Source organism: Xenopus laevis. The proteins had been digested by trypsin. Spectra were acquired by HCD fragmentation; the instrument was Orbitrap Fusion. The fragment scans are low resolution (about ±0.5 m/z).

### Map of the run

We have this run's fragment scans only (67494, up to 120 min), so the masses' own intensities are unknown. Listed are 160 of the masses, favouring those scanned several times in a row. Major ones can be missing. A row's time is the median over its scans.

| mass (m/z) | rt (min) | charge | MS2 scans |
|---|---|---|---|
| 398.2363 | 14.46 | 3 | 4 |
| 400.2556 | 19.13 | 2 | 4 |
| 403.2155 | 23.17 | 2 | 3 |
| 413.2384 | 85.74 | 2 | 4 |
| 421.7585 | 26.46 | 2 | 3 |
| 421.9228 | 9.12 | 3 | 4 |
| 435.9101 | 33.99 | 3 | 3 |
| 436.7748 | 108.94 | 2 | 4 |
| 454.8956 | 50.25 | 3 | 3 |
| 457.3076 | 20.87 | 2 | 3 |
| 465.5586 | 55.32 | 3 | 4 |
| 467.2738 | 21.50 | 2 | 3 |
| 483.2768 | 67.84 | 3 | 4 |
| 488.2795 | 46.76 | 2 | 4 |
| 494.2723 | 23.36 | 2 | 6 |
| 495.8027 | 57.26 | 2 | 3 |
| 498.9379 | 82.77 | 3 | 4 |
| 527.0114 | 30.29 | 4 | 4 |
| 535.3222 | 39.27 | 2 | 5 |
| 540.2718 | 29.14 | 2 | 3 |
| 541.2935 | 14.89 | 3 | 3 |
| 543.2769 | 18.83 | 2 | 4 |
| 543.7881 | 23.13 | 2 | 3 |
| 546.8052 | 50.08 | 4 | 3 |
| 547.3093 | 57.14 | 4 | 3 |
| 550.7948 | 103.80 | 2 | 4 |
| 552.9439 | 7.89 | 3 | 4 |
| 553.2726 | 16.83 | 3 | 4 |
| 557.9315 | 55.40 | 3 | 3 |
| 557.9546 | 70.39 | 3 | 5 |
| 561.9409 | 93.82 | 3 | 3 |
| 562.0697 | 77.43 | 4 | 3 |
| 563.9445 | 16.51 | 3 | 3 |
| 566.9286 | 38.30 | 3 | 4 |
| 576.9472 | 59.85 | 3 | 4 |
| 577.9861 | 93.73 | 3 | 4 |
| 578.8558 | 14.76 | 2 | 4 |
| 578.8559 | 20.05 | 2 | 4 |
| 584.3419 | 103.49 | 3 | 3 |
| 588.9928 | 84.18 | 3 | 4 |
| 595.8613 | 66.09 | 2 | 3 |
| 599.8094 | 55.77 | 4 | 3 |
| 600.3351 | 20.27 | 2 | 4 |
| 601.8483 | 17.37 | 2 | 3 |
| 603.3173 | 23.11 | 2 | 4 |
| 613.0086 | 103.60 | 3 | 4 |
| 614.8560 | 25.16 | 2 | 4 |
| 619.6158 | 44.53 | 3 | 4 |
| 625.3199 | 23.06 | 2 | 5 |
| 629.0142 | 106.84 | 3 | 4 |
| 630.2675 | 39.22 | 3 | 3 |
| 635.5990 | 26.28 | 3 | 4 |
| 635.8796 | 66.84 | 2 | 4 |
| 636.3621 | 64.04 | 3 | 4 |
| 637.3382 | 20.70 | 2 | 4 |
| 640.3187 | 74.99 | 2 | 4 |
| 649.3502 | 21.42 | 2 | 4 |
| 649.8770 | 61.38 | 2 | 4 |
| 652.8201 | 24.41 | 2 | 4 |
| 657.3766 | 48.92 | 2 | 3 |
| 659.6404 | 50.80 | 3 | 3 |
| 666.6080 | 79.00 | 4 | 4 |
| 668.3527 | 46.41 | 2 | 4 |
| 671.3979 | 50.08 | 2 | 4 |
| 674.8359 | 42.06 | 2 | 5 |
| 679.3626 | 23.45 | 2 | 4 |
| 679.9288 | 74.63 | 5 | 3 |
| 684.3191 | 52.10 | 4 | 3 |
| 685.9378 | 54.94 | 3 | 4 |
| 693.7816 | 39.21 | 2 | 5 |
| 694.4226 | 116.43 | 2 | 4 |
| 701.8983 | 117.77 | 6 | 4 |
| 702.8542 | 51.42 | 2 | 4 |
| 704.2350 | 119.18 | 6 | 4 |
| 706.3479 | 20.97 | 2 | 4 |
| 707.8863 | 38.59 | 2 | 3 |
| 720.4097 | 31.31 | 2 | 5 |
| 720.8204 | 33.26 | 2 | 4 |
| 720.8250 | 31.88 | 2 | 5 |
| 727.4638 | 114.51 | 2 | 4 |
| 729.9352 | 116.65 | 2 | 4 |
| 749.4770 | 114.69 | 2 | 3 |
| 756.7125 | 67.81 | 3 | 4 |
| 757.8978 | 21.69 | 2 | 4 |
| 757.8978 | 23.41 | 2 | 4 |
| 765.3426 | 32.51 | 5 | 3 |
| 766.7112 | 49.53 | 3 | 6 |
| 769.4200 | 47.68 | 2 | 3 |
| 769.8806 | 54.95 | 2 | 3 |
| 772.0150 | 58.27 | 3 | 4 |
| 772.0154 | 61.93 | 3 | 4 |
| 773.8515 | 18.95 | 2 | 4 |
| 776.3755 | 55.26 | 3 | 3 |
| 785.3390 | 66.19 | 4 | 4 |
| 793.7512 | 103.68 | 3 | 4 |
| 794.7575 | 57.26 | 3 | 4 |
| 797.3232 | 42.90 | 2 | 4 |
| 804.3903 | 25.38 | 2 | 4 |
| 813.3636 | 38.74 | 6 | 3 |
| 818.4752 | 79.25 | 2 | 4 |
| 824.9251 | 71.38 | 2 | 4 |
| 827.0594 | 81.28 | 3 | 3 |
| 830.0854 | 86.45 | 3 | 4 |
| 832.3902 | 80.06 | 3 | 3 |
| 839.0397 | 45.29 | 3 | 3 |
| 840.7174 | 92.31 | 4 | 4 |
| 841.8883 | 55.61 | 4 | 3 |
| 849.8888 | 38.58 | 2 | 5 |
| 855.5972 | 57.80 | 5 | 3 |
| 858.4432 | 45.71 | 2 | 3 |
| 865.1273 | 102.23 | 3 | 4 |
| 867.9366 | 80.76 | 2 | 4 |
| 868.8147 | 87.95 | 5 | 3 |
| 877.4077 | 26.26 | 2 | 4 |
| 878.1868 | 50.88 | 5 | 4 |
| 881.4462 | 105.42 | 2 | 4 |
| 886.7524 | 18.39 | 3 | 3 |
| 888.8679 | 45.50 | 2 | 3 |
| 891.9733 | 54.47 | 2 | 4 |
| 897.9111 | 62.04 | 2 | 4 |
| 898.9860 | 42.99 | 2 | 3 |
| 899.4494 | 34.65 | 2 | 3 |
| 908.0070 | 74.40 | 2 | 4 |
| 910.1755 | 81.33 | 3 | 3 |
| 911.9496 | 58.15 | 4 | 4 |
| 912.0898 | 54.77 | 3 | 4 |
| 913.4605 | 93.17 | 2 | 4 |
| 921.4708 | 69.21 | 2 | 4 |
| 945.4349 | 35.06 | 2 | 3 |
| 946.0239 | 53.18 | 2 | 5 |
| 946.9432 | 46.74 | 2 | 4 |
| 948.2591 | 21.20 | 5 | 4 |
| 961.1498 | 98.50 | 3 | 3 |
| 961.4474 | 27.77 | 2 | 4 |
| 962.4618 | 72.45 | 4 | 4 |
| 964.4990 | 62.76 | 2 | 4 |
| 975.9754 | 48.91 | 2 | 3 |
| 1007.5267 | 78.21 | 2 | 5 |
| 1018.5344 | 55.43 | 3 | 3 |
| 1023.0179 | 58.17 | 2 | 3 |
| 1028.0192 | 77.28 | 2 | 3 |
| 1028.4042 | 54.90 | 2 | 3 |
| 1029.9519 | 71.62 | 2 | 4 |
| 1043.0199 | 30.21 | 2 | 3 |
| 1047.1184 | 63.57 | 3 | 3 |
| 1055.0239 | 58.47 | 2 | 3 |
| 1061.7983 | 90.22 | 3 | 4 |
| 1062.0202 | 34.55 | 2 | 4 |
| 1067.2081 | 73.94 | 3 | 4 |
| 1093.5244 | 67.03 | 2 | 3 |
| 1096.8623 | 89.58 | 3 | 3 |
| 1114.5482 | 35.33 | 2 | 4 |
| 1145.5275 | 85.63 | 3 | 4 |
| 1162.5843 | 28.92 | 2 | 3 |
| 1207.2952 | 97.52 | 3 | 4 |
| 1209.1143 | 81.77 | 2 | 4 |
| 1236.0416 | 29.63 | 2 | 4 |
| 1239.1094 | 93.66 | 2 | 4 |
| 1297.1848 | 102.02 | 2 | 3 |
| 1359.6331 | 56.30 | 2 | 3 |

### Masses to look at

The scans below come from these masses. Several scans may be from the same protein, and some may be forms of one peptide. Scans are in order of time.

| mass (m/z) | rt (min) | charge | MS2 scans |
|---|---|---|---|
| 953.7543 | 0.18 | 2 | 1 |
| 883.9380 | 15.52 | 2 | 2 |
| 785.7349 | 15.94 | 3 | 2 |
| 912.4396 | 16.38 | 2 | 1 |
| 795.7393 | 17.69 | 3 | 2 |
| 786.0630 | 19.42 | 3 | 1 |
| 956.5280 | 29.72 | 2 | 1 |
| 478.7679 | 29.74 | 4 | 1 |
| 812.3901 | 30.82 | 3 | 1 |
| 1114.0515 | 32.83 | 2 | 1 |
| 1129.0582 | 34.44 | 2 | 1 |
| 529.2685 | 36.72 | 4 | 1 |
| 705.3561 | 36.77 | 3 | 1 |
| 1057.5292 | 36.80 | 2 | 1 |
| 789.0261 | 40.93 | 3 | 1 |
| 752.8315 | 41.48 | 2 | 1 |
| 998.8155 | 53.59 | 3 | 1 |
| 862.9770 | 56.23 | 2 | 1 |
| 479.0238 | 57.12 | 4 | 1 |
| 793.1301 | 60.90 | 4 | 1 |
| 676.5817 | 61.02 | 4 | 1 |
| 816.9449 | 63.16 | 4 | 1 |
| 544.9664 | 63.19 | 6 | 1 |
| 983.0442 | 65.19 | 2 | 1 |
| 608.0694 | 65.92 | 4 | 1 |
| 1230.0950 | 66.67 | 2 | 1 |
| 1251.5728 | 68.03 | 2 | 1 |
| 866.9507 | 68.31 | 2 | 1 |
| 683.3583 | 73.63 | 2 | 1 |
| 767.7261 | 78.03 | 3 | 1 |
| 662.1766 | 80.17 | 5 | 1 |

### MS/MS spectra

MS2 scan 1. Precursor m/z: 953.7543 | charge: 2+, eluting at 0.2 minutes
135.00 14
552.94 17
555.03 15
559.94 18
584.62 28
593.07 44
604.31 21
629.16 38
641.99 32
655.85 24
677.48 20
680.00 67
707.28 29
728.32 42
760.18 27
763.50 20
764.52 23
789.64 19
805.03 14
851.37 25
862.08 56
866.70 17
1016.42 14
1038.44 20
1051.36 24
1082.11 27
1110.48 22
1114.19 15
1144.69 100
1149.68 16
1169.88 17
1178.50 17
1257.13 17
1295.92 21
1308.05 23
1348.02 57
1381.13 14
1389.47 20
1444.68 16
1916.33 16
Labelled peaks: -
Top hit: no peptide assigned

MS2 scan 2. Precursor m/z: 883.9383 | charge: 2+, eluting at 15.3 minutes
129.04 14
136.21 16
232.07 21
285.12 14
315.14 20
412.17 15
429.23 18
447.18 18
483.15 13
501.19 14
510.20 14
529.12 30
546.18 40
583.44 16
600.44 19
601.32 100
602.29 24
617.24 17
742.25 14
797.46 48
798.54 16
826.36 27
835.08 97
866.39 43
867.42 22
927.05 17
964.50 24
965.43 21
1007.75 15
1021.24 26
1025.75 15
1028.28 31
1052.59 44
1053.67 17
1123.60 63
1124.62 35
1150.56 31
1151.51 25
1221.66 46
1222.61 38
Labelled peaks: 129.04 -> y1-H2O; 232.07 -> b3; 315.14 -> b4-H2O; 429.23 -> b5-H2O; 447.18 -> b5; 529.12 -> b6-NH3; 546.18 -> b6; 601.32 -> y6; 602.29 -> y6 isotope; 617.24 -> b7; 797.46 -> y8; 798.54 -> y8 isotope; 835.08 -> p-H3PO4(2+); 866.39 -> y9-H3PO4; 867.42 -> y9-H3PO4 isotope; 964.50 -> y9; 1052.59 -> y11-H3PO4; 1053.67 -> y11-H3PO4 isotope; 1123.60 -> y12-H3PO4; 1124.62 -> y12-H3PO4 isotope; 1150.56 -> y11; 1151.51 -> y11 isotope; 1221.66 -> y12; 1222.61 -> y12 isotope
Top hit: SGSTNVASVS(+79.97)PVPAGTKK
Estimated confidence: very likely, 90%

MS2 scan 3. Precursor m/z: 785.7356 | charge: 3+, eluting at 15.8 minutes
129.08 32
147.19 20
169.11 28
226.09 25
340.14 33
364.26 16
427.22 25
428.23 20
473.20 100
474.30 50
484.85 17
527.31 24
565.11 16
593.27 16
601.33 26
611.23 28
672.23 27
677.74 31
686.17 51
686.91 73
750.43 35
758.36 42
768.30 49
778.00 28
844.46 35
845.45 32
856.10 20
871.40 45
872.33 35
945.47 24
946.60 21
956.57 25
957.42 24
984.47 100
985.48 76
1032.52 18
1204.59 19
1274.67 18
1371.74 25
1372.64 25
Labelled peaks: 129.08 -> y1-H2O; 147.19 -> y1; 427.22 -> b11-H2O(2+); 473.20 -> y5; 593.27 -> y13-H2O(2+); 686.17 -> y15(2+); 844.46 -> y9; 871.40 -> b11; 945.47 -> y10; 956.57 -> a12; 984.47 -> b12; 985.48 -> b12 isotope; 1032.52 -> y11; 1274.67 -> y14; 1371.74 -> y15; 1372.64 -> y15 isotope
Top hit: KTGSPGAGGTGIPAGNSTGNSLPASAK
Estimated confidence: very likely, 90%

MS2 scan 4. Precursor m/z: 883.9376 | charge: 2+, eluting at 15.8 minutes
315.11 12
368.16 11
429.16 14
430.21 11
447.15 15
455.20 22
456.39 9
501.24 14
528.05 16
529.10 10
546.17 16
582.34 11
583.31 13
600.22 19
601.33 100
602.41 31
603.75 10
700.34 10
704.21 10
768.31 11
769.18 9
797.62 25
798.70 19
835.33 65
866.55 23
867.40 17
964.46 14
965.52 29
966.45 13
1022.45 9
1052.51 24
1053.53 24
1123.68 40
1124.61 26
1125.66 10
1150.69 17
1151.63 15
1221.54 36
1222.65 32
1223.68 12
The same precursor as scan 2. The peaks in common include scan 2's b5, b6, y6, y9, y11 and y12.
Labelled peaks: 315.11 -> b4-H2O; 429.16 -> b5-H2O; 447.15 -> b5; 546.17 -> b6; 583.31 -> y6-H2O; 600.22 -> b7-NH3; 601.33 -> y6; 602.41 -> y6 isotope; 700.34 -> y7; 704.21 -> b8; 768.31 -> y15(2+); 835.33 -> p-H3PO4(2+); 866.55 -> y9-H3PO4; 964.46 -> y9; 965.52 -> y10-H3PO4; 966.45 -> y10-H3PO4 isotope; 1052.51 -> y11-H3PO4; 1123.68 -> y12-H3PO4; 1124.61 -> y12-H3PO4 isotope; 1150.69 -> y11; 1151.63 -> y11 isotope; 1221.54 -> y12
Top hit: SGSTNVASVS(+79.97)PVPAGTKK
Estimated confidence: near certain, 98%

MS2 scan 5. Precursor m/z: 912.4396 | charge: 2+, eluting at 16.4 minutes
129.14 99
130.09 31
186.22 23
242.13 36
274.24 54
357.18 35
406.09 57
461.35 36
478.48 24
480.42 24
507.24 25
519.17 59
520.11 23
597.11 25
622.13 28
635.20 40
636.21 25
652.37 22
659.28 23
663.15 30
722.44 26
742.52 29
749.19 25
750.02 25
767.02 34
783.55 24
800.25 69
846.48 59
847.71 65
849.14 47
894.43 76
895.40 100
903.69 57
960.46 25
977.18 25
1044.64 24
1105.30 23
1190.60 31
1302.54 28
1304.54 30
Labelled peaks: 129.14 -> y1-H2O; 242.13 -> b2; 357.18 -> b3; 635.20 -> b5; 894.43 -> b8; 903.69 -> p-H2O(2+); 1304.54 -> y11
Top hit: LKDYDGSDYTIYDKK
Estimated confidence: near certain, 99%

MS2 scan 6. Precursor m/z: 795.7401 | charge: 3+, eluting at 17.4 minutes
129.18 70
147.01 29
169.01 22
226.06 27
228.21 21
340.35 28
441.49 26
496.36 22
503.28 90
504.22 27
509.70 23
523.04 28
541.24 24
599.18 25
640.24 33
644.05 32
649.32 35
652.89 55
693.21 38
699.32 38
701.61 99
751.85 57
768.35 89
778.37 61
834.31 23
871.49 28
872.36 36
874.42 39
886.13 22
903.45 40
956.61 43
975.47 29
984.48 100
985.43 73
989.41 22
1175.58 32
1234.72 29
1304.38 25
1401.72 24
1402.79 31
Labelled peaks: 147.01 -> y1; 503.28 -> y5; 504.22 -> y5 isotope; 541.24 -> b13(2+); 599.18 -> b7; 652.89 -> y14(2+); 701.61 -> y15(2+); 871.49 -> b11; 874.42 -> y9; 975.47 -> y10; 984.48 -> b12; 985.43 -> b12 isotope; 1401.72 -> y15
Top hit: KTGSPGAGGTGIPAGNSTGNSLPTSAK
Estimated confidence: very likely, 90%

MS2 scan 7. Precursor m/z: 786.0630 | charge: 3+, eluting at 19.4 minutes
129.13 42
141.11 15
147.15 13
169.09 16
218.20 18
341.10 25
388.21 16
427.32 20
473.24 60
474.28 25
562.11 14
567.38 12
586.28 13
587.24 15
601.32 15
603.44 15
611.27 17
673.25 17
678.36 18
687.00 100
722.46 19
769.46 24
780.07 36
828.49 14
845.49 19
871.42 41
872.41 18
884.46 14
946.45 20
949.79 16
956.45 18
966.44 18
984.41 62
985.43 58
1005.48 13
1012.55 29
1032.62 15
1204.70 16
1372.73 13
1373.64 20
Relative to scan 3, this peptide measures about 0.98 Da heavier. Recurring here: scan 3's b11, b12, y1 and y5.
Labelled peaks: 129.13 -> y1-H2O; 147.15 -> y1; 218.20 -> y2; 473.24 -> y5; 474.28 -> y5 isotope; 586.28 -> y6; 673.25 -> y7; 687.00 -> y15(2+); 780.07 -> p-H2O(3+); 828.49 -> y9-NH3; 845.49 -> y9; 871.42 -> b11; 872.41 -> b11 isotope; 946.45 -> y10; 956.45 -> a12; 966.44 -> b12-H2O; 984.41 -> b12; 1204.70 -> y13; 1372.73 -> y15
Top hit: KTGSPGAGGTGIPAGNSTGN(+0.98)SLPASAK
Estimated confidence: likely, 80%
Other possibilities: KTGSPGAGGTGIPAGN(+0.98)STGNSLPASAK (long shot, 5%)
The site of the modification is ambiguous.

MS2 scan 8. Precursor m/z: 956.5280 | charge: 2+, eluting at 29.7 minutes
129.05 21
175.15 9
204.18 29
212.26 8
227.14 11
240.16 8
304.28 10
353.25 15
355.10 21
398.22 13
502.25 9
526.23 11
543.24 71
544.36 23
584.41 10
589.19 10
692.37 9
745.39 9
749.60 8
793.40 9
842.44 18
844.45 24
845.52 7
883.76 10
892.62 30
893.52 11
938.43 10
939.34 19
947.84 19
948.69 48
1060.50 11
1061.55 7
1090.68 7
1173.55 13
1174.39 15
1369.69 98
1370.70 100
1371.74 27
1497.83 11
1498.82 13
Labelled peaks: 175.15 -> y1; 212.26 -> b2-H2O; 304.28 -> y2; 398.22 -> b4-NH3; 526.23 -> b5-NH3; 543.24 -> b5; 544.36 -> b5 isotope; 584.41 -> b11(2+); 745.39 -> y6; 749.60 -> y13(2+); 842.44 -> y15(2+); 844.45 -> y7; 845.52 -> y7 isotope; 892.62 -> y16(2+); 1060.50 -> y9; 1061.55 -> y9 isotope; 1173.55 -> y10; 1369.69 -> y12; 1370.70 -> y12 isotope; 1497.83 -> y13
Top hit: KTGQKPVLTDVQAELER
Estimated confidence: near certain, 99%

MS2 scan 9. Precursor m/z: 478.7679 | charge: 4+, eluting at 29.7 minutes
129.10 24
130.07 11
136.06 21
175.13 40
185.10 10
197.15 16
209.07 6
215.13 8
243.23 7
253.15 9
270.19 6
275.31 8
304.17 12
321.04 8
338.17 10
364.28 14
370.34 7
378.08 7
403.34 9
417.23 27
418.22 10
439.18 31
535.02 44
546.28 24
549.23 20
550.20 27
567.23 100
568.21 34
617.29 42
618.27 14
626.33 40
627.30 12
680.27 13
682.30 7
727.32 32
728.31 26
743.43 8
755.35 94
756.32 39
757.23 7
Labelled peaks: 175.13 -> y1; 209.07 -> y3(2+); 270.19 -> b3-NH3; 304.17 -> y2; 370.34 -> b7(2+); 417.23 -> y3; 418.22 -> y3 isotope; 535.02 -> b10(2+); 546.28 -> y4; 617.29 -> y5; 618.27 -> y5 isotope; 727.32 -> y6-H2O
Top hit: KTGQKPVLTDVQAELER
Estimated confidence: near certain, 99%

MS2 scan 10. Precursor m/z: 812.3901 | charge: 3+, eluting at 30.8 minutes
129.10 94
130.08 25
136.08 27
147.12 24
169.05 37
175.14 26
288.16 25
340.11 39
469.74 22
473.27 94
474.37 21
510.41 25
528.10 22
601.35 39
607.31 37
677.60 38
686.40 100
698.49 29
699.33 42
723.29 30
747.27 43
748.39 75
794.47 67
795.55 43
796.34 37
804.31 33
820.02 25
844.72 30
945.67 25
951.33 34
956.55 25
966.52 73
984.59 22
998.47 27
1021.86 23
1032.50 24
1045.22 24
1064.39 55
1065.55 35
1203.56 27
Relative to scan 3, this peptide measures about 79.96 Da heavier. Recurring here: scan 3's y1, y5, y11 and y15(2+). Shifted by that mass: scan 3's b11 to 951.33, b12 to 1064.39.
Labelled peaks: 129.10 -> y1-H2O; 147.12 -> y1; 288.16 -> y3-NH3; 340.11 -> b7(2+); 473.27 -> y5; 474.37 -> y5 isotope; 686.40 -> y15(2+); 747.27 -> b18-H3PO4(2+); 951.33 -> b11; 966.52 -> b12-H3PO4; 1021.86 -> b23-H2O(2+) or b23-NH3(2+); 1032.50 -> y11; 1064.39 -> b12; 1065.55 -> b12 isotope; 1203.56 -> y13
Top hit: KTGS(+79.97)PGAGGTGIPAGNSTGNSLPASAK
Estimated confidence: likely, 70%
Other possibilities: KT(+79.97)GSPGAGGTGIPAGNSTGNSLPASAK (long shot, 10%); KTGSPGAGGT(+79.97)GIPAGNSTGNSLPASAK (long shot, 5%)
The site of the modification is ambiguous.

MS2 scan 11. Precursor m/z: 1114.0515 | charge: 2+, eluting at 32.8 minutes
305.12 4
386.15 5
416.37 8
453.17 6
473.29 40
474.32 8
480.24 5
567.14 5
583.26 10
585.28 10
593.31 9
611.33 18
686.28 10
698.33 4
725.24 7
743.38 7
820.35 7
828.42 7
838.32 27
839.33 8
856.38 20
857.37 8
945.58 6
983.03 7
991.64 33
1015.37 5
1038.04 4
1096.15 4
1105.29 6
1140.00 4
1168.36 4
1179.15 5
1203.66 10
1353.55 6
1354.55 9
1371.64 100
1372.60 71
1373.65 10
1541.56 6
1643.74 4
Against scan 3, the neutral mass is about 128.10 Da lighter. Recurring here: that scan's y5, y10 and y15. Moved by the same mass: scan 3's b11 to 743.38 (b10 here), b12 to 856.38 (b11 here).
Labelled peaks: 305.12 -> y3; 453.17 -> b6-H2O; 473.29 -> y5; 474.32 -> y5 isotope; 567.14 -> b8-H2O; 585.28 -> b8; 593.31 -> y13-H2O(2+); 686.28 -> b9; 725.24 -> b10-H2O; 743.38 -> b10; 828.42 -> a11; 838.32 -> b11-H2O; 839.33 -> b11-H2O isotope; 856.38 -> b11; 857.37 -> b11 isotope; 945.58 -> y10; 991.64 -> y23(2+); 1105.29 -> p-H2O(2+); 1203.66 -> y13; 1353.55 -> y15-H2O; 1354.55 -> y15-NH3; 1371.64 -> y15; 1372.60 -> y15 isotope
Top hit: TGSPGAGGTGIPAGNSTGNSLPASAK
Estimated confidence: very likely, 90%

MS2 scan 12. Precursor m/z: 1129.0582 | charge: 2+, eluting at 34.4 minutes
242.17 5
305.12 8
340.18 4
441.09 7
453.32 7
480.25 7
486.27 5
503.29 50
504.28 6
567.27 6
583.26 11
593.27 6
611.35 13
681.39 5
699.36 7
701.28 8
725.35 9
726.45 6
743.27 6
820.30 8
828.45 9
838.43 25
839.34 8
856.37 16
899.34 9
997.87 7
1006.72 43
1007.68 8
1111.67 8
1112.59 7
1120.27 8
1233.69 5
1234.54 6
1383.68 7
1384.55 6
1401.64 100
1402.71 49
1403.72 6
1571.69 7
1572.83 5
Relative to scan 6, this peptide measures about 128.10 Da lighter. Shared peaks include scan 6's y5, y15 and y15(2+). Moved by the same mass: scan 6's b11 to 743.27 (b10 here), b12 to 856.37 (b11 here).
Labelled peaks: 305.12 -> y3; 486.27 -> y5-NH3; 503.29 -> y5; 504.28 -> y5 isotope; 567.27 -> b8-H2O; 701.28 -> y15(2+); 725.35 -> b10-H2O; 726.45 -> b10-H2O isotope; 743.27 -> b10; 828.45 -> a11; 838.43 -> b11-H2O; 856.37 -> b11; 1006.72 -> y23(2+); 1233.69 -> y13; 1401.64 -> y15; 1402.71 -> y15 isotope; 1571.69 -> y17; 1572.83 -> y17 isotope
Top hit: TGSPGAGGTGIPAGNSTGNSLPTSAK
Estimated confidence: very likely, 90%

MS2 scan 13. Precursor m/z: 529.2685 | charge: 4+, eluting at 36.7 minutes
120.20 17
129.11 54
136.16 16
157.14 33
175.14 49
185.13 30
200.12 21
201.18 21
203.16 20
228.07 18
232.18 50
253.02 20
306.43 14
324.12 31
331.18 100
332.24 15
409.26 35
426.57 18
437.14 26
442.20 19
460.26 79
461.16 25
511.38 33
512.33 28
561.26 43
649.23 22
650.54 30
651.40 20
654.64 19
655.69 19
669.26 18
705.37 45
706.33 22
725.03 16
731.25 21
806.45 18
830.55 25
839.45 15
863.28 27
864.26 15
Labelled peaks: 120.20 -> F immonium; 157.14 -> a2 or y1-H2O; 175.14 -> y1; 185.13 -> b2; 232.18 -> y2; 331.18 -> y3; 437.14 -> b4 or b12(3+); 442.20 -> y4-H2O; 460.26 -> y4; 461.16 -> y4 isotope; 561.26 -> y5; 649.23 -> b6; 705.37 -> y7; 706.33 -> y7 isotope; 725.03 -> b14-H2O(2+) or y14-NH3(2+); 806.45 -> y8; 830.55 -> y16-H2O(2+); 839.45 -> y16(2+); 863.28 -> b8; 864.26 -> b8 isotope
Top hit: LADHPDVDKVAFTGSTEVGR
Estimated confidence: near certain, 99%

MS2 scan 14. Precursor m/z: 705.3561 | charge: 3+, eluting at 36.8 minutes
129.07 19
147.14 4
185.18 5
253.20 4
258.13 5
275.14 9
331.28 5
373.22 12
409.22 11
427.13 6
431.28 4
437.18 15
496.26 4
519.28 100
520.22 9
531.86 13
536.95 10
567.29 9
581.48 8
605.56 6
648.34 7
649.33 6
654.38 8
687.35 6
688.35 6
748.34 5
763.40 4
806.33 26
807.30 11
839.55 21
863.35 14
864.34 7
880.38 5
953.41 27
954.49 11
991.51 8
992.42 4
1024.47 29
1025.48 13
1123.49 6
The same neutral mass as scan 13, at another charge and at about the same time. Shared peaks include scan 13's b2, b8, y3, y8 and y16(2+).
Labelled peaks: 185.18 -> b2; 331.28 -> y3; 409.22 -> a4; 437.18 -> b4; 496.26 -> b9(2+); 536.95 -> b10-H2O(2+); 581.48 -> b11(2+); 605.56 -> y17(3+); 648.34 -> y6; 687.35 -> y7-H2O; 748.34 -> b7; 806.33 -> y8; 807.30 -> y8 isotope; 839.55 -> y16(2+); 863.35 -> b8; 864.34 -> b8 isotope; 953.41 -> y9; 954.49 -> y9 isotope; 991.51 -> b9; 992.42 -> b9 isotope; 1024.47 -> y10; 1025.48 -> y10 isotope; 1123.49 -> y11
Top hit: LADHPDVDKVAFTGSTEVGR
Estimated confidence: near certain, 99%

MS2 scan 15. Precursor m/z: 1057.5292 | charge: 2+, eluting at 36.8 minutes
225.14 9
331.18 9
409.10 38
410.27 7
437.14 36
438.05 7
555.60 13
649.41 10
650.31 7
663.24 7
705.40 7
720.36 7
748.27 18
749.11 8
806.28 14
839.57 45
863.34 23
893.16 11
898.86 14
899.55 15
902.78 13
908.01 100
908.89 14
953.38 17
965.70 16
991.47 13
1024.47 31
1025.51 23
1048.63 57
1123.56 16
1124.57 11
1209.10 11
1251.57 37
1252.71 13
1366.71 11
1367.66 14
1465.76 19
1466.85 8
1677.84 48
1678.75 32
Same neutral mass as scan 13, at another charge and at about the same time. The peaks in common include that scan's b6, b8, y3, y7, y8 and y16(2+).
Labelled peaks: 331.18 -> y3; 409.10 -> a4; 437.14 -> b4; 438.05 -> b4 isotope; 649.41 -> b6; 705.40 -> y7; 720.36 -> a7; 748.27 -> b7; 749.11 -> b7 isotope; 806.28 -> y8; 839.57 -> y16(2+); 863.34 -> b8; 898.86 -> y17-H2O(2+); 908.01 -> y17(2+); 953.38 -> y9; 965.70 -> y18(2+); 991.47 -> b9; 1024.47 -> y10; 1025.51 -> y10 isotope; 1048.63 -> p-H2O(2+); 1123.56 -> y11; 1124.57 -> y11 isotope; 1251.57 -> y12; 1252.71 -> y12 isotope; 1366.71 -> y13; 1465.76 -> y14; 1466.85 -> y14 isotope; 1677.84 -> y16; 1678.75 -> y16 isotope
Top hit: LADHPDVDKVAFTGSTEVGR
Estimated confidence: near certain, 99%

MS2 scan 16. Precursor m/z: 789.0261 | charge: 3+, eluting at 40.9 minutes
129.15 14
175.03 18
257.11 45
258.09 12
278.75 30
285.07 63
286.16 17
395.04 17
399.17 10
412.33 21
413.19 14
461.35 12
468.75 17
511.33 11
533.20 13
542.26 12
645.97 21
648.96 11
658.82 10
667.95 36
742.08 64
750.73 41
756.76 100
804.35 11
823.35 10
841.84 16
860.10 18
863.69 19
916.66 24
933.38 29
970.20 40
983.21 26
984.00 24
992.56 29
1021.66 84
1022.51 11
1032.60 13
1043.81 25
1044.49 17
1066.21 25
Labelled peaks: 175.03 -> y1; 257.11 -> a2; 278.75 -> y4(2+); 285.07 -> b2; 395.04 -> b3-H2O; 412.33 -> y7-H3PO4(2+); 461.35 -> y7(2+); 468.75 -> y8-H3PO4(2+); 533.20 -> y9-H3PO4(2+); 542.26 -> b4; 667.95 -> y12-H3PO4(2+) or y11(2+); 756.76 -> p-H3PO4(3+); 804.35 -> b6; 823.35 -> y7-H3PO4; 863.69 -> y15-H3PO4(2+); 933.38 -> b7
Top hit: HFQEYVEPGDELPTS(+79.97)PQRR
Estimated confidence: likely, 80%
Other possibilities: HFQEYVEPGDELPT(+79.97)SPQRR (long shot, 15%)
The site of the modification is ambiguous.

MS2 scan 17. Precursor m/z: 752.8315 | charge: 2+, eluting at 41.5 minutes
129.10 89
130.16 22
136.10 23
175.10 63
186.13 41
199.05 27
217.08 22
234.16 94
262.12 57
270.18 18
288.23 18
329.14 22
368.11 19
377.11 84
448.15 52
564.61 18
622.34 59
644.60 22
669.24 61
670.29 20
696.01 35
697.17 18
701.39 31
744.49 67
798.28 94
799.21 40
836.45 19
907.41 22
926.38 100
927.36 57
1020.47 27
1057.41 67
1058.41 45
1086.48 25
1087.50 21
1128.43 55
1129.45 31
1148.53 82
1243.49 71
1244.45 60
Labelled peaks: 136.10 -> Y immonium; 175.10 -> y1; 234.16 -> a2; 262.12 -> b2; 288.23 -> y2-H2O; 377.11 -> y3 or b3; 448.15 -> b4; 564.61 -> y9(2+) or b9(2+); 622.34 -> y10(2+); 669.24 -> y5; 670.29 -> y5 isotope; 696.01 -> y11(2+); 798.28 -> y6; 799.21 -> y6 isotope; 836.45 -> b7; 926.38 -> y7; 927.36 -> y7 isotope; 1057.41 -> y8; 1058.41 -> y8 isotope; 1128.43 -> y9; 1129.45 -> y9 isotope; 1243.49 -> y10; 1244.45 -> y10 isotope
Top hit: NFDAMKEYEAMR
Estimated confidence: near certain, 99%

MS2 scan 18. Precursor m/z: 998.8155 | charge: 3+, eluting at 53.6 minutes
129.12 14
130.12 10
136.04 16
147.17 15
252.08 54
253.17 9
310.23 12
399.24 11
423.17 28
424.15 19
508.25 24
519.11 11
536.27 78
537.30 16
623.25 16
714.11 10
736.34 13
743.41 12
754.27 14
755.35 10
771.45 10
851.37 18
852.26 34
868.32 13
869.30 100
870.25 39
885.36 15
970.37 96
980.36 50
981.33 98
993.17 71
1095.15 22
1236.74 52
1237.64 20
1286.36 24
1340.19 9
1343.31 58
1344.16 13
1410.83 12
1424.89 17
Labelled peaks: 129.12 -> y1-H2O; 136.04 -> Y immonium; 147.17 -> y1; 310.23 -> y2; 743.41 -> y13(2+); 868.32 -> b14-H2O(2+) or b14-NH3(2+); 1095.15 -> b18(2+); 1236.74 -> b21(2+); 1286.36 -> b22(2+); 1343.31 -> b23(2+); 1424.89 -> b24(2+)
Top hit: EGLYEYVRPSWESRPQPNPGEVNYK
Estimated confidence: very likely, 90%

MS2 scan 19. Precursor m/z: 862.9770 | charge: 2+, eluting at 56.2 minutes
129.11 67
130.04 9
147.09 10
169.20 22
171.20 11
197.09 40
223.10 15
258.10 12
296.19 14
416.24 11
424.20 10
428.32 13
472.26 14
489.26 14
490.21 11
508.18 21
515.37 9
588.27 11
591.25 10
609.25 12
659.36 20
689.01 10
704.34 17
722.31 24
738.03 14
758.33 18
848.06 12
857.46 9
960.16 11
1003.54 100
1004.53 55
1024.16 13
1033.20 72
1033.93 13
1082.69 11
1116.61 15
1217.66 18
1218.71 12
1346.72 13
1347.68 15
Labelled peaks: 129.11 -> y1-H2O; 147.09 -> y1; 223.10 -> a2; 416.24 -> y4; 508.18 -> b4; 515.37 -> y5; 591.25 -> b5-H2O; 609.25 -> b5; 704.34 -> b6-H2O; 722.31 -> b6; 738.03 -> y13(2+); 1003.54 -> y9; 1004.53 -> y9 isotope; 1116.61 -> y10; 1217.66 -> y11; 1218.71 -> y11 isotope; 1346.72 -> y12
Top hit: SYKETIPIYDVAVVK
Estimated confidence: near certain, 99%

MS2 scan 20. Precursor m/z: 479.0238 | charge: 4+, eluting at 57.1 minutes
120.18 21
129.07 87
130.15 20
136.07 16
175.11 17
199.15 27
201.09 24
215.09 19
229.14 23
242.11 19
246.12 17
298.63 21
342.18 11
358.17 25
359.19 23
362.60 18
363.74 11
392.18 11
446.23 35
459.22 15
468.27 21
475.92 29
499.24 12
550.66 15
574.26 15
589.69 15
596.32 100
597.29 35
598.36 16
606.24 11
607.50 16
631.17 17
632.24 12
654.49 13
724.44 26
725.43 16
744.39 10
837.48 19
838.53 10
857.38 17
Labelled peaks: 120.18 -> F immonium; 129.07 -> y1-H2O; 215.09 -> a2; 298.63 -> y5(2+); 358.17 -> b3; 459.22 -> b4; 475.92 -> y8(2+); 499.24 -> y4; 589.69 -> y10(2+) or b15(3+); 596.32 -> y5; 597.29 -> y5 isotope; 606.24 -> b5; 654.49 -> y11(2+); 724.44 -> y6; 837.48 -> y7; 838.53 -> y7 isotope
Top hit: LEDTFEDIIIKPPVRK
Estimated confidence: near certain, 99%

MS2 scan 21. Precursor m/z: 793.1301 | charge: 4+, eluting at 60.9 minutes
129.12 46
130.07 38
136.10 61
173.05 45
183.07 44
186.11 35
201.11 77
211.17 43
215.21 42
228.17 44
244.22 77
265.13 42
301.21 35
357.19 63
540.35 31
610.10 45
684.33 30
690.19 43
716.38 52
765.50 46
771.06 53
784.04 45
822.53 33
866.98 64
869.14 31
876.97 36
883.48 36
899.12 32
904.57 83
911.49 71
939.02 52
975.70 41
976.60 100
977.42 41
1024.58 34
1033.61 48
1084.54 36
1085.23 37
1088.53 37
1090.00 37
Labelled peaks: 136.10 -> Y immonium; 228.17 -> b2; 357.19 -> b3; 716.38 -> y12(2+); 904.57 -> y7; 1033.61 -> y8
Top hit: VQEVETVEGCNHEVALPADDEYMPLKPR picked at isotope +1
Estimated confidence: very likely, 90%

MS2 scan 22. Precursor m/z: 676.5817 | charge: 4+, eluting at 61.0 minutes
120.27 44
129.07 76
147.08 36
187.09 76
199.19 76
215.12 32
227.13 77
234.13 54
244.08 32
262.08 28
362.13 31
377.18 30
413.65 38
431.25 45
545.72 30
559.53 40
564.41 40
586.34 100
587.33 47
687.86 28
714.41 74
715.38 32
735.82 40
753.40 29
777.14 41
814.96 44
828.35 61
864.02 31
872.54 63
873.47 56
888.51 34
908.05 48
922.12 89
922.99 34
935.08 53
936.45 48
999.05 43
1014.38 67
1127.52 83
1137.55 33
Labelled peaks: 120.27 -> F immonium; 129.07 -> y1-H2O; 147.08 -> y1; 234.13 -> a2; 244.08 -> y2; 262.08 -> b2; 377.18 -> b3; 586.34 -> y5; 587.33 -> y5 isotope; 687.86 -> y12(2+); 714.41 -> y6; 715.38 -> y6 isotope; 735.82 -> b19(3+); 753.40 -> y13(2+); 814.96 -> y21(3+); 872.54 -> b15(2+); 922.12 -> b16(2+); 999.05 -> y17(2+)
Top hit: NFDAMKEYEAMREAGVFQSVRPK
Estimated confidence: near certain, 99%

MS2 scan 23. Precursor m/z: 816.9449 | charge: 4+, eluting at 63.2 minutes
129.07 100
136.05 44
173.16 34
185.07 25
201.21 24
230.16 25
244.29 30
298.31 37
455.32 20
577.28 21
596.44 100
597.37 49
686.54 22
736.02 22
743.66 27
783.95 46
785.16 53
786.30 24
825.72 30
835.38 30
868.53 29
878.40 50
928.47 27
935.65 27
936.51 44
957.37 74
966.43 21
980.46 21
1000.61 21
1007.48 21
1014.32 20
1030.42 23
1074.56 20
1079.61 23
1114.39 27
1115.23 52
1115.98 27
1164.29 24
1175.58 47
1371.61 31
Labelled peaks: 129.07 -> y1-H2O; 577.28 -> b10(2+) or y10(2+); 596.44 -> y5; 597.37 -> y5 isotope; 743.66 -> b19(3+); 825.72 -> y7; 868.53 -> b15(2+) or y22(3+); 1114.39 -> b19(2+); 1164.29 -> b20(2+)
Top hit: IGILHENFQTLKPEDTFEDVITKPPVRK
Estimated confidence: very likely, 90%

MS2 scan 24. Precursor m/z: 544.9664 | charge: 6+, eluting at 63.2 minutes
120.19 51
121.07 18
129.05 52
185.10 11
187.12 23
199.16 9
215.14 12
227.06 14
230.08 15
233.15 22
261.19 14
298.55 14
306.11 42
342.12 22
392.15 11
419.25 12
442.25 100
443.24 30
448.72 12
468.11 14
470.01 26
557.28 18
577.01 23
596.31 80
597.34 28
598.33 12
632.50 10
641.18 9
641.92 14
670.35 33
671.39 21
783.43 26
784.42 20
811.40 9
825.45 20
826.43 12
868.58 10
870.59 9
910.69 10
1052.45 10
Labelled peaks: 120.19 -> F immonium; 129.05 -> y1-H2O; 470.01 -> y8(2+); 577.01 -> y10(2+); 596.31 -> y5; 597.34 -> y5 isotope; 811.40 -> b14(2+); 825.45 -> y7; 826.43 -> y7 isotope; 868.58 -> b15(2+); 1052.45 -> b9
Top hit: IGILHENFQTLKPEDTFEDVITKPPVRK
Estimated confidence: very likely, 90%

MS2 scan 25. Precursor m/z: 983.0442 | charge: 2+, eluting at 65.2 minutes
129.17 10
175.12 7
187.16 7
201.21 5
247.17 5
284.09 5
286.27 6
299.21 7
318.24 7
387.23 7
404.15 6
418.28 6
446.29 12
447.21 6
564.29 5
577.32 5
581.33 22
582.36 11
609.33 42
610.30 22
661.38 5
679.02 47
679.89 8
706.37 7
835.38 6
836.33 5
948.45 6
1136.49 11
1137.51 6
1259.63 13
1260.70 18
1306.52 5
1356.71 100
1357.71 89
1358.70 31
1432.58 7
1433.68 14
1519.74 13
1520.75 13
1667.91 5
Labelled peaks: 175.12 -> y1; 299.21 -> b3; 418.28 -> a4; 446.29 -> b4; 581.33 -> a5; 609.33 -> b5; 610.30 -> b5 isotope; 679.02 -> y13(2+); 706.37 -> b6; 835.38 -> y8; 948.45 -> y9; 1259.63 -> y12; 1260.70 -> a12; 1356.71 -> y13; 1357.71 -> y13 isotope; 1519.74 -> y14; 1520.75 -> y14 isotope
Top hit: KGLFYPPTLITGVNTTSR
Estimated confidence: very likely, 90%

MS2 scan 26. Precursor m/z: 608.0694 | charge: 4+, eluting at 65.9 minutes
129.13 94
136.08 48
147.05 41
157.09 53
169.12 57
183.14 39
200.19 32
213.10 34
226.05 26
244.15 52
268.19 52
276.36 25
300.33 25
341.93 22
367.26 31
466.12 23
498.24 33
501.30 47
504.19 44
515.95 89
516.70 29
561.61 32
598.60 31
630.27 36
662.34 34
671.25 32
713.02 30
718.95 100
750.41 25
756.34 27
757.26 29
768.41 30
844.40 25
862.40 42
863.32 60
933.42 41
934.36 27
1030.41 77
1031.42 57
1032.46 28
Labelled peaks: 147.05 -> y1; 498.24 -> b5; 504.19 -> y4; 515.95 -> y9(2+); 844.40 -> y7-H2O; 862.40 -> y7; 933.42 -> y8; 934.36 -> y8 isotope; 1030.41 -> y9; 1031.42 -> y9 isotope
Top hit: MPAVVVEKDAVFIPAGWDNDKK
Estimated confidence: very likely, 90%

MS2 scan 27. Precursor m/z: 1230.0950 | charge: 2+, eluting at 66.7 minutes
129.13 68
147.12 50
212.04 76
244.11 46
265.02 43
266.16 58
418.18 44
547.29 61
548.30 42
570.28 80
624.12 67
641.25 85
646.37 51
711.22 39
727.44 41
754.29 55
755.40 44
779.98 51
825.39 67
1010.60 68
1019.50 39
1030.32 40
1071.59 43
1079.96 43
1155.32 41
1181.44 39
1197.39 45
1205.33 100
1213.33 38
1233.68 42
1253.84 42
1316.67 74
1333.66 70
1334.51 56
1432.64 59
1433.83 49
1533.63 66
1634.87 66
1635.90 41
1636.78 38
Labelled peaks: 129.13 -> y1-H2O; 147.12 -> y1; 212.04 -> b2; 265.02 -> b3-H2O; 266.16 -> b3-NH3; 418.18 -> y4; 547.29 -> y5; 570.28 -> b6; 641.25 -> b7; 646.37 -> y6; 754.29 -> b8; 825.39 -> b9; 1019.50 -> y9; 1333.66 -> y12; 1334.51 -> y12 isotope; 1432.64 -> y13; 1433.83 -> y13 isotope; 1533.63 -> y14; 1634.87 -> y15; 1635.90 -> y15 isotope
Top hit: NPATGEALATTVQGEEEDVETAVK
Estimated confidence: near certain, 99%

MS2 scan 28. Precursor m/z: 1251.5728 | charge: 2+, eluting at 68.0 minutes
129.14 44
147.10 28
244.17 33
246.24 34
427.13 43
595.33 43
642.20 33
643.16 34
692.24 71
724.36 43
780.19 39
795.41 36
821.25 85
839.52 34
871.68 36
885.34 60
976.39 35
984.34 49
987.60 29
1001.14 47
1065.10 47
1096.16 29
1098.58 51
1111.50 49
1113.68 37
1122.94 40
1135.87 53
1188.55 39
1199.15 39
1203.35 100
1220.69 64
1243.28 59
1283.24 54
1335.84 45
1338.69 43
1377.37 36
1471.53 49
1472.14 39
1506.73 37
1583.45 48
Labelled peaks: 129.14 -> y1-H2O; 147.10 -> y1; 642.20 -> b5; 692.24 -> y7; 839.52 -> y8; 885.34 -> b7; 984.34 -> b8; 1113.68 -> y19(2+); 1188.55 -> y10
Top hit: YLVEHQDVQAMWYFGSEQGSK
Estimated confidence: very likely, 90%

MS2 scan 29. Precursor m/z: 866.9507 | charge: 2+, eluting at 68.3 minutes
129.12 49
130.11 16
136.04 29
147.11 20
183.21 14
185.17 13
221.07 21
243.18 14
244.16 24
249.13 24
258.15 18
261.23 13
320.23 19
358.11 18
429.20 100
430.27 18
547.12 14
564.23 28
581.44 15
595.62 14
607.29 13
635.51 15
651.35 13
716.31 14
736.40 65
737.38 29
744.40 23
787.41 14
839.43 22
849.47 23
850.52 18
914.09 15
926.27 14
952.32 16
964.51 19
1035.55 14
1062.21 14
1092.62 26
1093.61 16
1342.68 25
Labelled peaks: 129.12 -> y1-H2O; 136.04 -> Y immonium; 147.11 -> y1; 221.07 -> a2; 249.13 -> b2; 258.15 -> y2-NH3; 320.23 -> b3; 429.20 -> y4; 430.27 -> y4 isotope; 547.12 -> y11(2+); 736.40 -> y7; 737.38 -> y7 isotope; 849.47 -> y8; 964.51 -> y9; 1035.55 -> y10; 1092.62 -> y11; 1093.61 -> y11 isotope; 1342.68 -> y13
Top hit: TFAASYGADLPPIPGQK
Estimated confidence: near certain, 99%

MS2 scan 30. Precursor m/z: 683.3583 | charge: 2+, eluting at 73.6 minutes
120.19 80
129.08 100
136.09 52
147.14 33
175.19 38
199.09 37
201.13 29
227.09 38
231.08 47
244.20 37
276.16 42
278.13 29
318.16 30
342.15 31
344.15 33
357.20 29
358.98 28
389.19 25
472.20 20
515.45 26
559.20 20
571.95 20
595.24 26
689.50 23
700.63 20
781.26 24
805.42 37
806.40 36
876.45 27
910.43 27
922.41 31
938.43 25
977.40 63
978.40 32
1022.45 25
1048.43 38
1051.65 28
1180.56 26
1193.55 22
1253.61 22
Labelled peaks: 120.19 -> F immonium; 129.08 -> y1-H2O; 147.14 -> y1; 278.13 -> y2; 318.16 -> b3; 389.19 -> b4; 472.20 -> b5-H2O; 805.42 -> y7; 876.45 -> y8; 977.40 -> y9; 978.40 -> y9 isotope; 1048.43 -> y10
Top hit: LGFATAADVIEMK
Estimated confidence: near certain, 99%

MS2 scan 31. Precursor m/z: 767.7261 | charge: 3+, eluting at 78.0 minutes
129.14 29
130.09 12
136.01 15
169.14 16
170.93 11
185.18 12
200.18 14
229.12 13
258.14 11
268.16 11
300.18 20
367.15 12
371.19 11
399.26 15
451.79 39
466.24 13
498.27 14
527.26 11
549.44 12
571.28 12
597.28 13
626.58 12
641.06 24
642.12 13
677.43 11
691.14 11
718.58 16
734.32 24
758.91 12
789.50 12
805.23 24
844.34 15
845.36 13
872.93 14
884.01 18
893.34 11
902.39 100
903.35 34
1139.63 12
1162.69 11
Against scan 26, this peptide measures about 128.09 Da lighter. The peaks in common include that scan's b5. Shifted by that mass, divided by the ion's charge: scan 26's y7 to 734.32 (y6 here), y8 to 805.23 (y7 here), y9 to 902.39 (y8 here), y9(2+) to 451.79 (y8(2+) here).
Labelled peaks: 129.14 -> y1-H2O; 229.12 -> b2; 300.18 -> b3; 371.19 -> a4; 399.26 -> b4; 451.79 -> y8(2+); 498.27 -> b5; 597.28 -> b6; 677.43 -> y5; 734.32 -> y6; 805.23 -> y7; 902.39 -> y8; 903.35 -> y8 isotope; 1139.63 -> b11; 1162.69 -> y10
Top hit: MPAVVVEKDAVFIPAGWDNDK
Estimated confidence: near certain, 99%

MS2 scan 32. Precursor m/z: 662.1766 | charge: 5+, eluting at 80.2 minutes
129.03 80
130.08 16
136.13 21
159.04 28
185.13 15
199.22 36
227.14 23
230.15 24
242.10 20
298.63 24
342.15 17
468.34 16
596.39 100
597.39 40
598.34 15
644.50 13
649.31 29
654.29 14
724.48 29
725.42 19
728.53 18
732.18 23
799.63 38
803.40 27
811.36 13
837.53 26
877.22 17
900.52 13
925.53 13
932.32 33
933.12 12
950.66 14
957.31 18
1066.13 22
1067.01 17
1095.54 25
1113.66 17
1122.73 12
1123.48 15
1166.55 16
Against scan 20, the neutral mass is about 1393.78 Da heavier. Recurring here: scan 20's y5, y5(2+), y6 and y7.
Labelled peaks: 129.03 -> y1-H2O; 199.22 -> b4(2+); 298.63 -> y5(2+); 596.39 -> y5; 597.39 -> y5 isotope; 724.48 -> y6; 837.53 -> y7; 900.52 -> y15(2+); 925.53 -> y23(3+); 950.66 -> y8; 957.31 -> y16(2+); 1113.66 -> b19-H2O(2+); 1122.73 -> b19(2+)
Top hit: IGILHENFQTLKLEDTFEDIIIKPPVRK
Estimated confidence: very likely, 90%

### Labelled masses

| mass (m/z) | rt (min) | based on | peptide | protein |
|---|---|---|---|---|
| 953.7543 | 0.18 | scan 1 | unassigned | - |
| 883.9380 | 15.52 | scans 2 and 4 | SGSTNVASVS(+79.97)PVPAGTKK | dync1li1.L |
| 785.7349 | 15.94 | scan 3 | KTGSPGAGGTGIPAGNSTGNSLPASAK | dync1li1.L |
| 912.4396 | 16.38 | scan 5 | LKDYDGSDYTIYDKK | velo1.L |
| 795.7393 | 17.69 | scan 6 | KTGSPGAGGTGIPAGNSTGNSLPTSAK | a variant or close relative of dync1li1.L |
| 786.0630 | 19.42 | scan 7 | KTGSPGAGGTGIPAGNSTGN(+0.98)SLPASAK (site uncertain) | dync1li1.L |
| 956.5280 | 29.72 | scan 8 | KTGQKPVLTDVQAELER | dync1li1.L |
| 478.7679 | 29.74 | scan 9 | KTGQKPVLTDVQAELER | dync1li1.L |
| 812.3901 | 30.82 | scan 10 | KTGS(+79.97)PGAGGTGIPAGNSTGNSLPASAK (site uncertain) | dync1li1.L |
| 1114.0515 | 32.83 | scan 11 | TGSPGAGGTGIPAGNSTGNSLPASAK | dync1li1.L |
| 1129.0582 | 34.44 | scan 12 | TGSPGAGGTGIPAGNSTGNSLPTSAK | a variant or close relative of dync1li1.L |
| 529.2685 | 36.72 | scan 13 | LADHPDVDKVAFTGSTEVGR | LOC414586 protein (Q6NTJ6) |
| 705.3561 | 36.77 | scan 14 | LADHPDVDKVAFTGSTEVGR | LOC414586 protein (Q6NTJ6) |
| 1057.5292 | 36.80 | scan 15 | LADHPDVDKVAFTGSTEVGR | LOC414586 protein (Q6NTJ6) |
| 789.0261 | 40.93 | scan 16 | HFQEYVEPGDELPTS(+79.97)PQRR (site uncertain) | dync1li1.L |
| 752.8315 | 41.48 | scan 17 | NFDAMKEYEAMR | cox6c.S |
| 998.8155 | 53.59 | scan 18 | EGLYEYVRPSWESRPQPNPGEVNYK | LOC414586 protein (Q6NTJ6) |
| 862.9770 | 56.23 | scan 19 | SYKETIPIYDVAVVK | velo1.L |
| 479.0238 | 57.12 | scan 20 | LEDTFEDIIIKPPVRK | a variant or close relative of dync1li1.L |
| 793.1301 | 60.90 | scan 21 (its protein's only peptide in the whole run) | VQEVETVEGCNHEVALPADDEYMPLKPR picked at isotope +1 | mtrex.S (rests on one peptide) |
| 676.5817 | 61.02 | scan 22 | NFDAMKEYEAMREAGVFQSVRPK | cox6c.S |
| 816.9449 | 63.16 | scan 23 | IGILHENFQTLKPEDTFEDVITKPPVRK | dync1li1.L |
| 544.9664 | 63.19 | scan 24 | IGILHENFQTLKPEDTFEDVITKPPVRK | dync1li1.L |
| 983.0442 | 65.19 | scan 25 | KGLFYPPTLITGVNTTSR | LOC414586 protein (Q6NTJ6) |
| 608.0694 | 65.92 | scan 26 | MPAVVVEKDAVFIPAGWDNDKK | dync1li1.L |
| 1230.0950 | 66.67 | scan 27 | NPATGEALATTVQGEEEDVETAVK | LOC414586 protein (Q6NTJ6) |
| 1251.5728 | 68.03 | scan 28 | YLVEHQDVQAMWYFGSEQGSK | LOC414586 protein (Q6NTJ6) |
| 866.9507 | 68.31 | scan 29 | TFAASYGADLPPIPGQK | a variant or close relative of LOC414586 protein (Q6NTJ6) |
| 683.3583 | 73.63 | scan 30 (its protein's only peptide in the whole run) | LGFATAADVIEMK | mtrex.S (rests on one peptide) |
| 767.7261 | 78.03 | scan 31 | MPAVVVEKDAVFIPAGWDNDK | dync1li1.L |
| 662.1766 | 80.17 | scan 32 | IGILHENFQTLKLEDTFEDIIIKPPVRK | a variant or close relative of dync1li1.L |

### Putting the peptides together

- Scans 2, 3, 4, 6, 7, 8, 9, 10, 11, 12, 16, 20, 23, 24, 26, 31 and 32: 12 peptides of Dynein light intermediate chain (dync1li1.L, Q7ZXE7) or of its close relatives.
- Scans 5 and 19: 2 peptides of Velo1 (velo1.L, Q7T226). These scans cover residues 222-236 and 648-662 of its 779 residues.
- Scans 13, 14, 15, 18, 25, 27, 28 and 29: 6 peptides of LOC414586 protein (LOC414586, Q6NTJ6) or of its close relatives.
- Scans 17 and 22: 2 peptides of Cytochrome c oxidase subunit 6C (cox6c.S, Q6NTP3). These scans cover residues 55-77 of its 79 residues.
- Scans 21 and 30: 2 peptides of Exosome RNA helicase MTR4 (mtrex.S, A0A974I284). These scans cover residues 90-117 and 850-862 of its 1031 residues.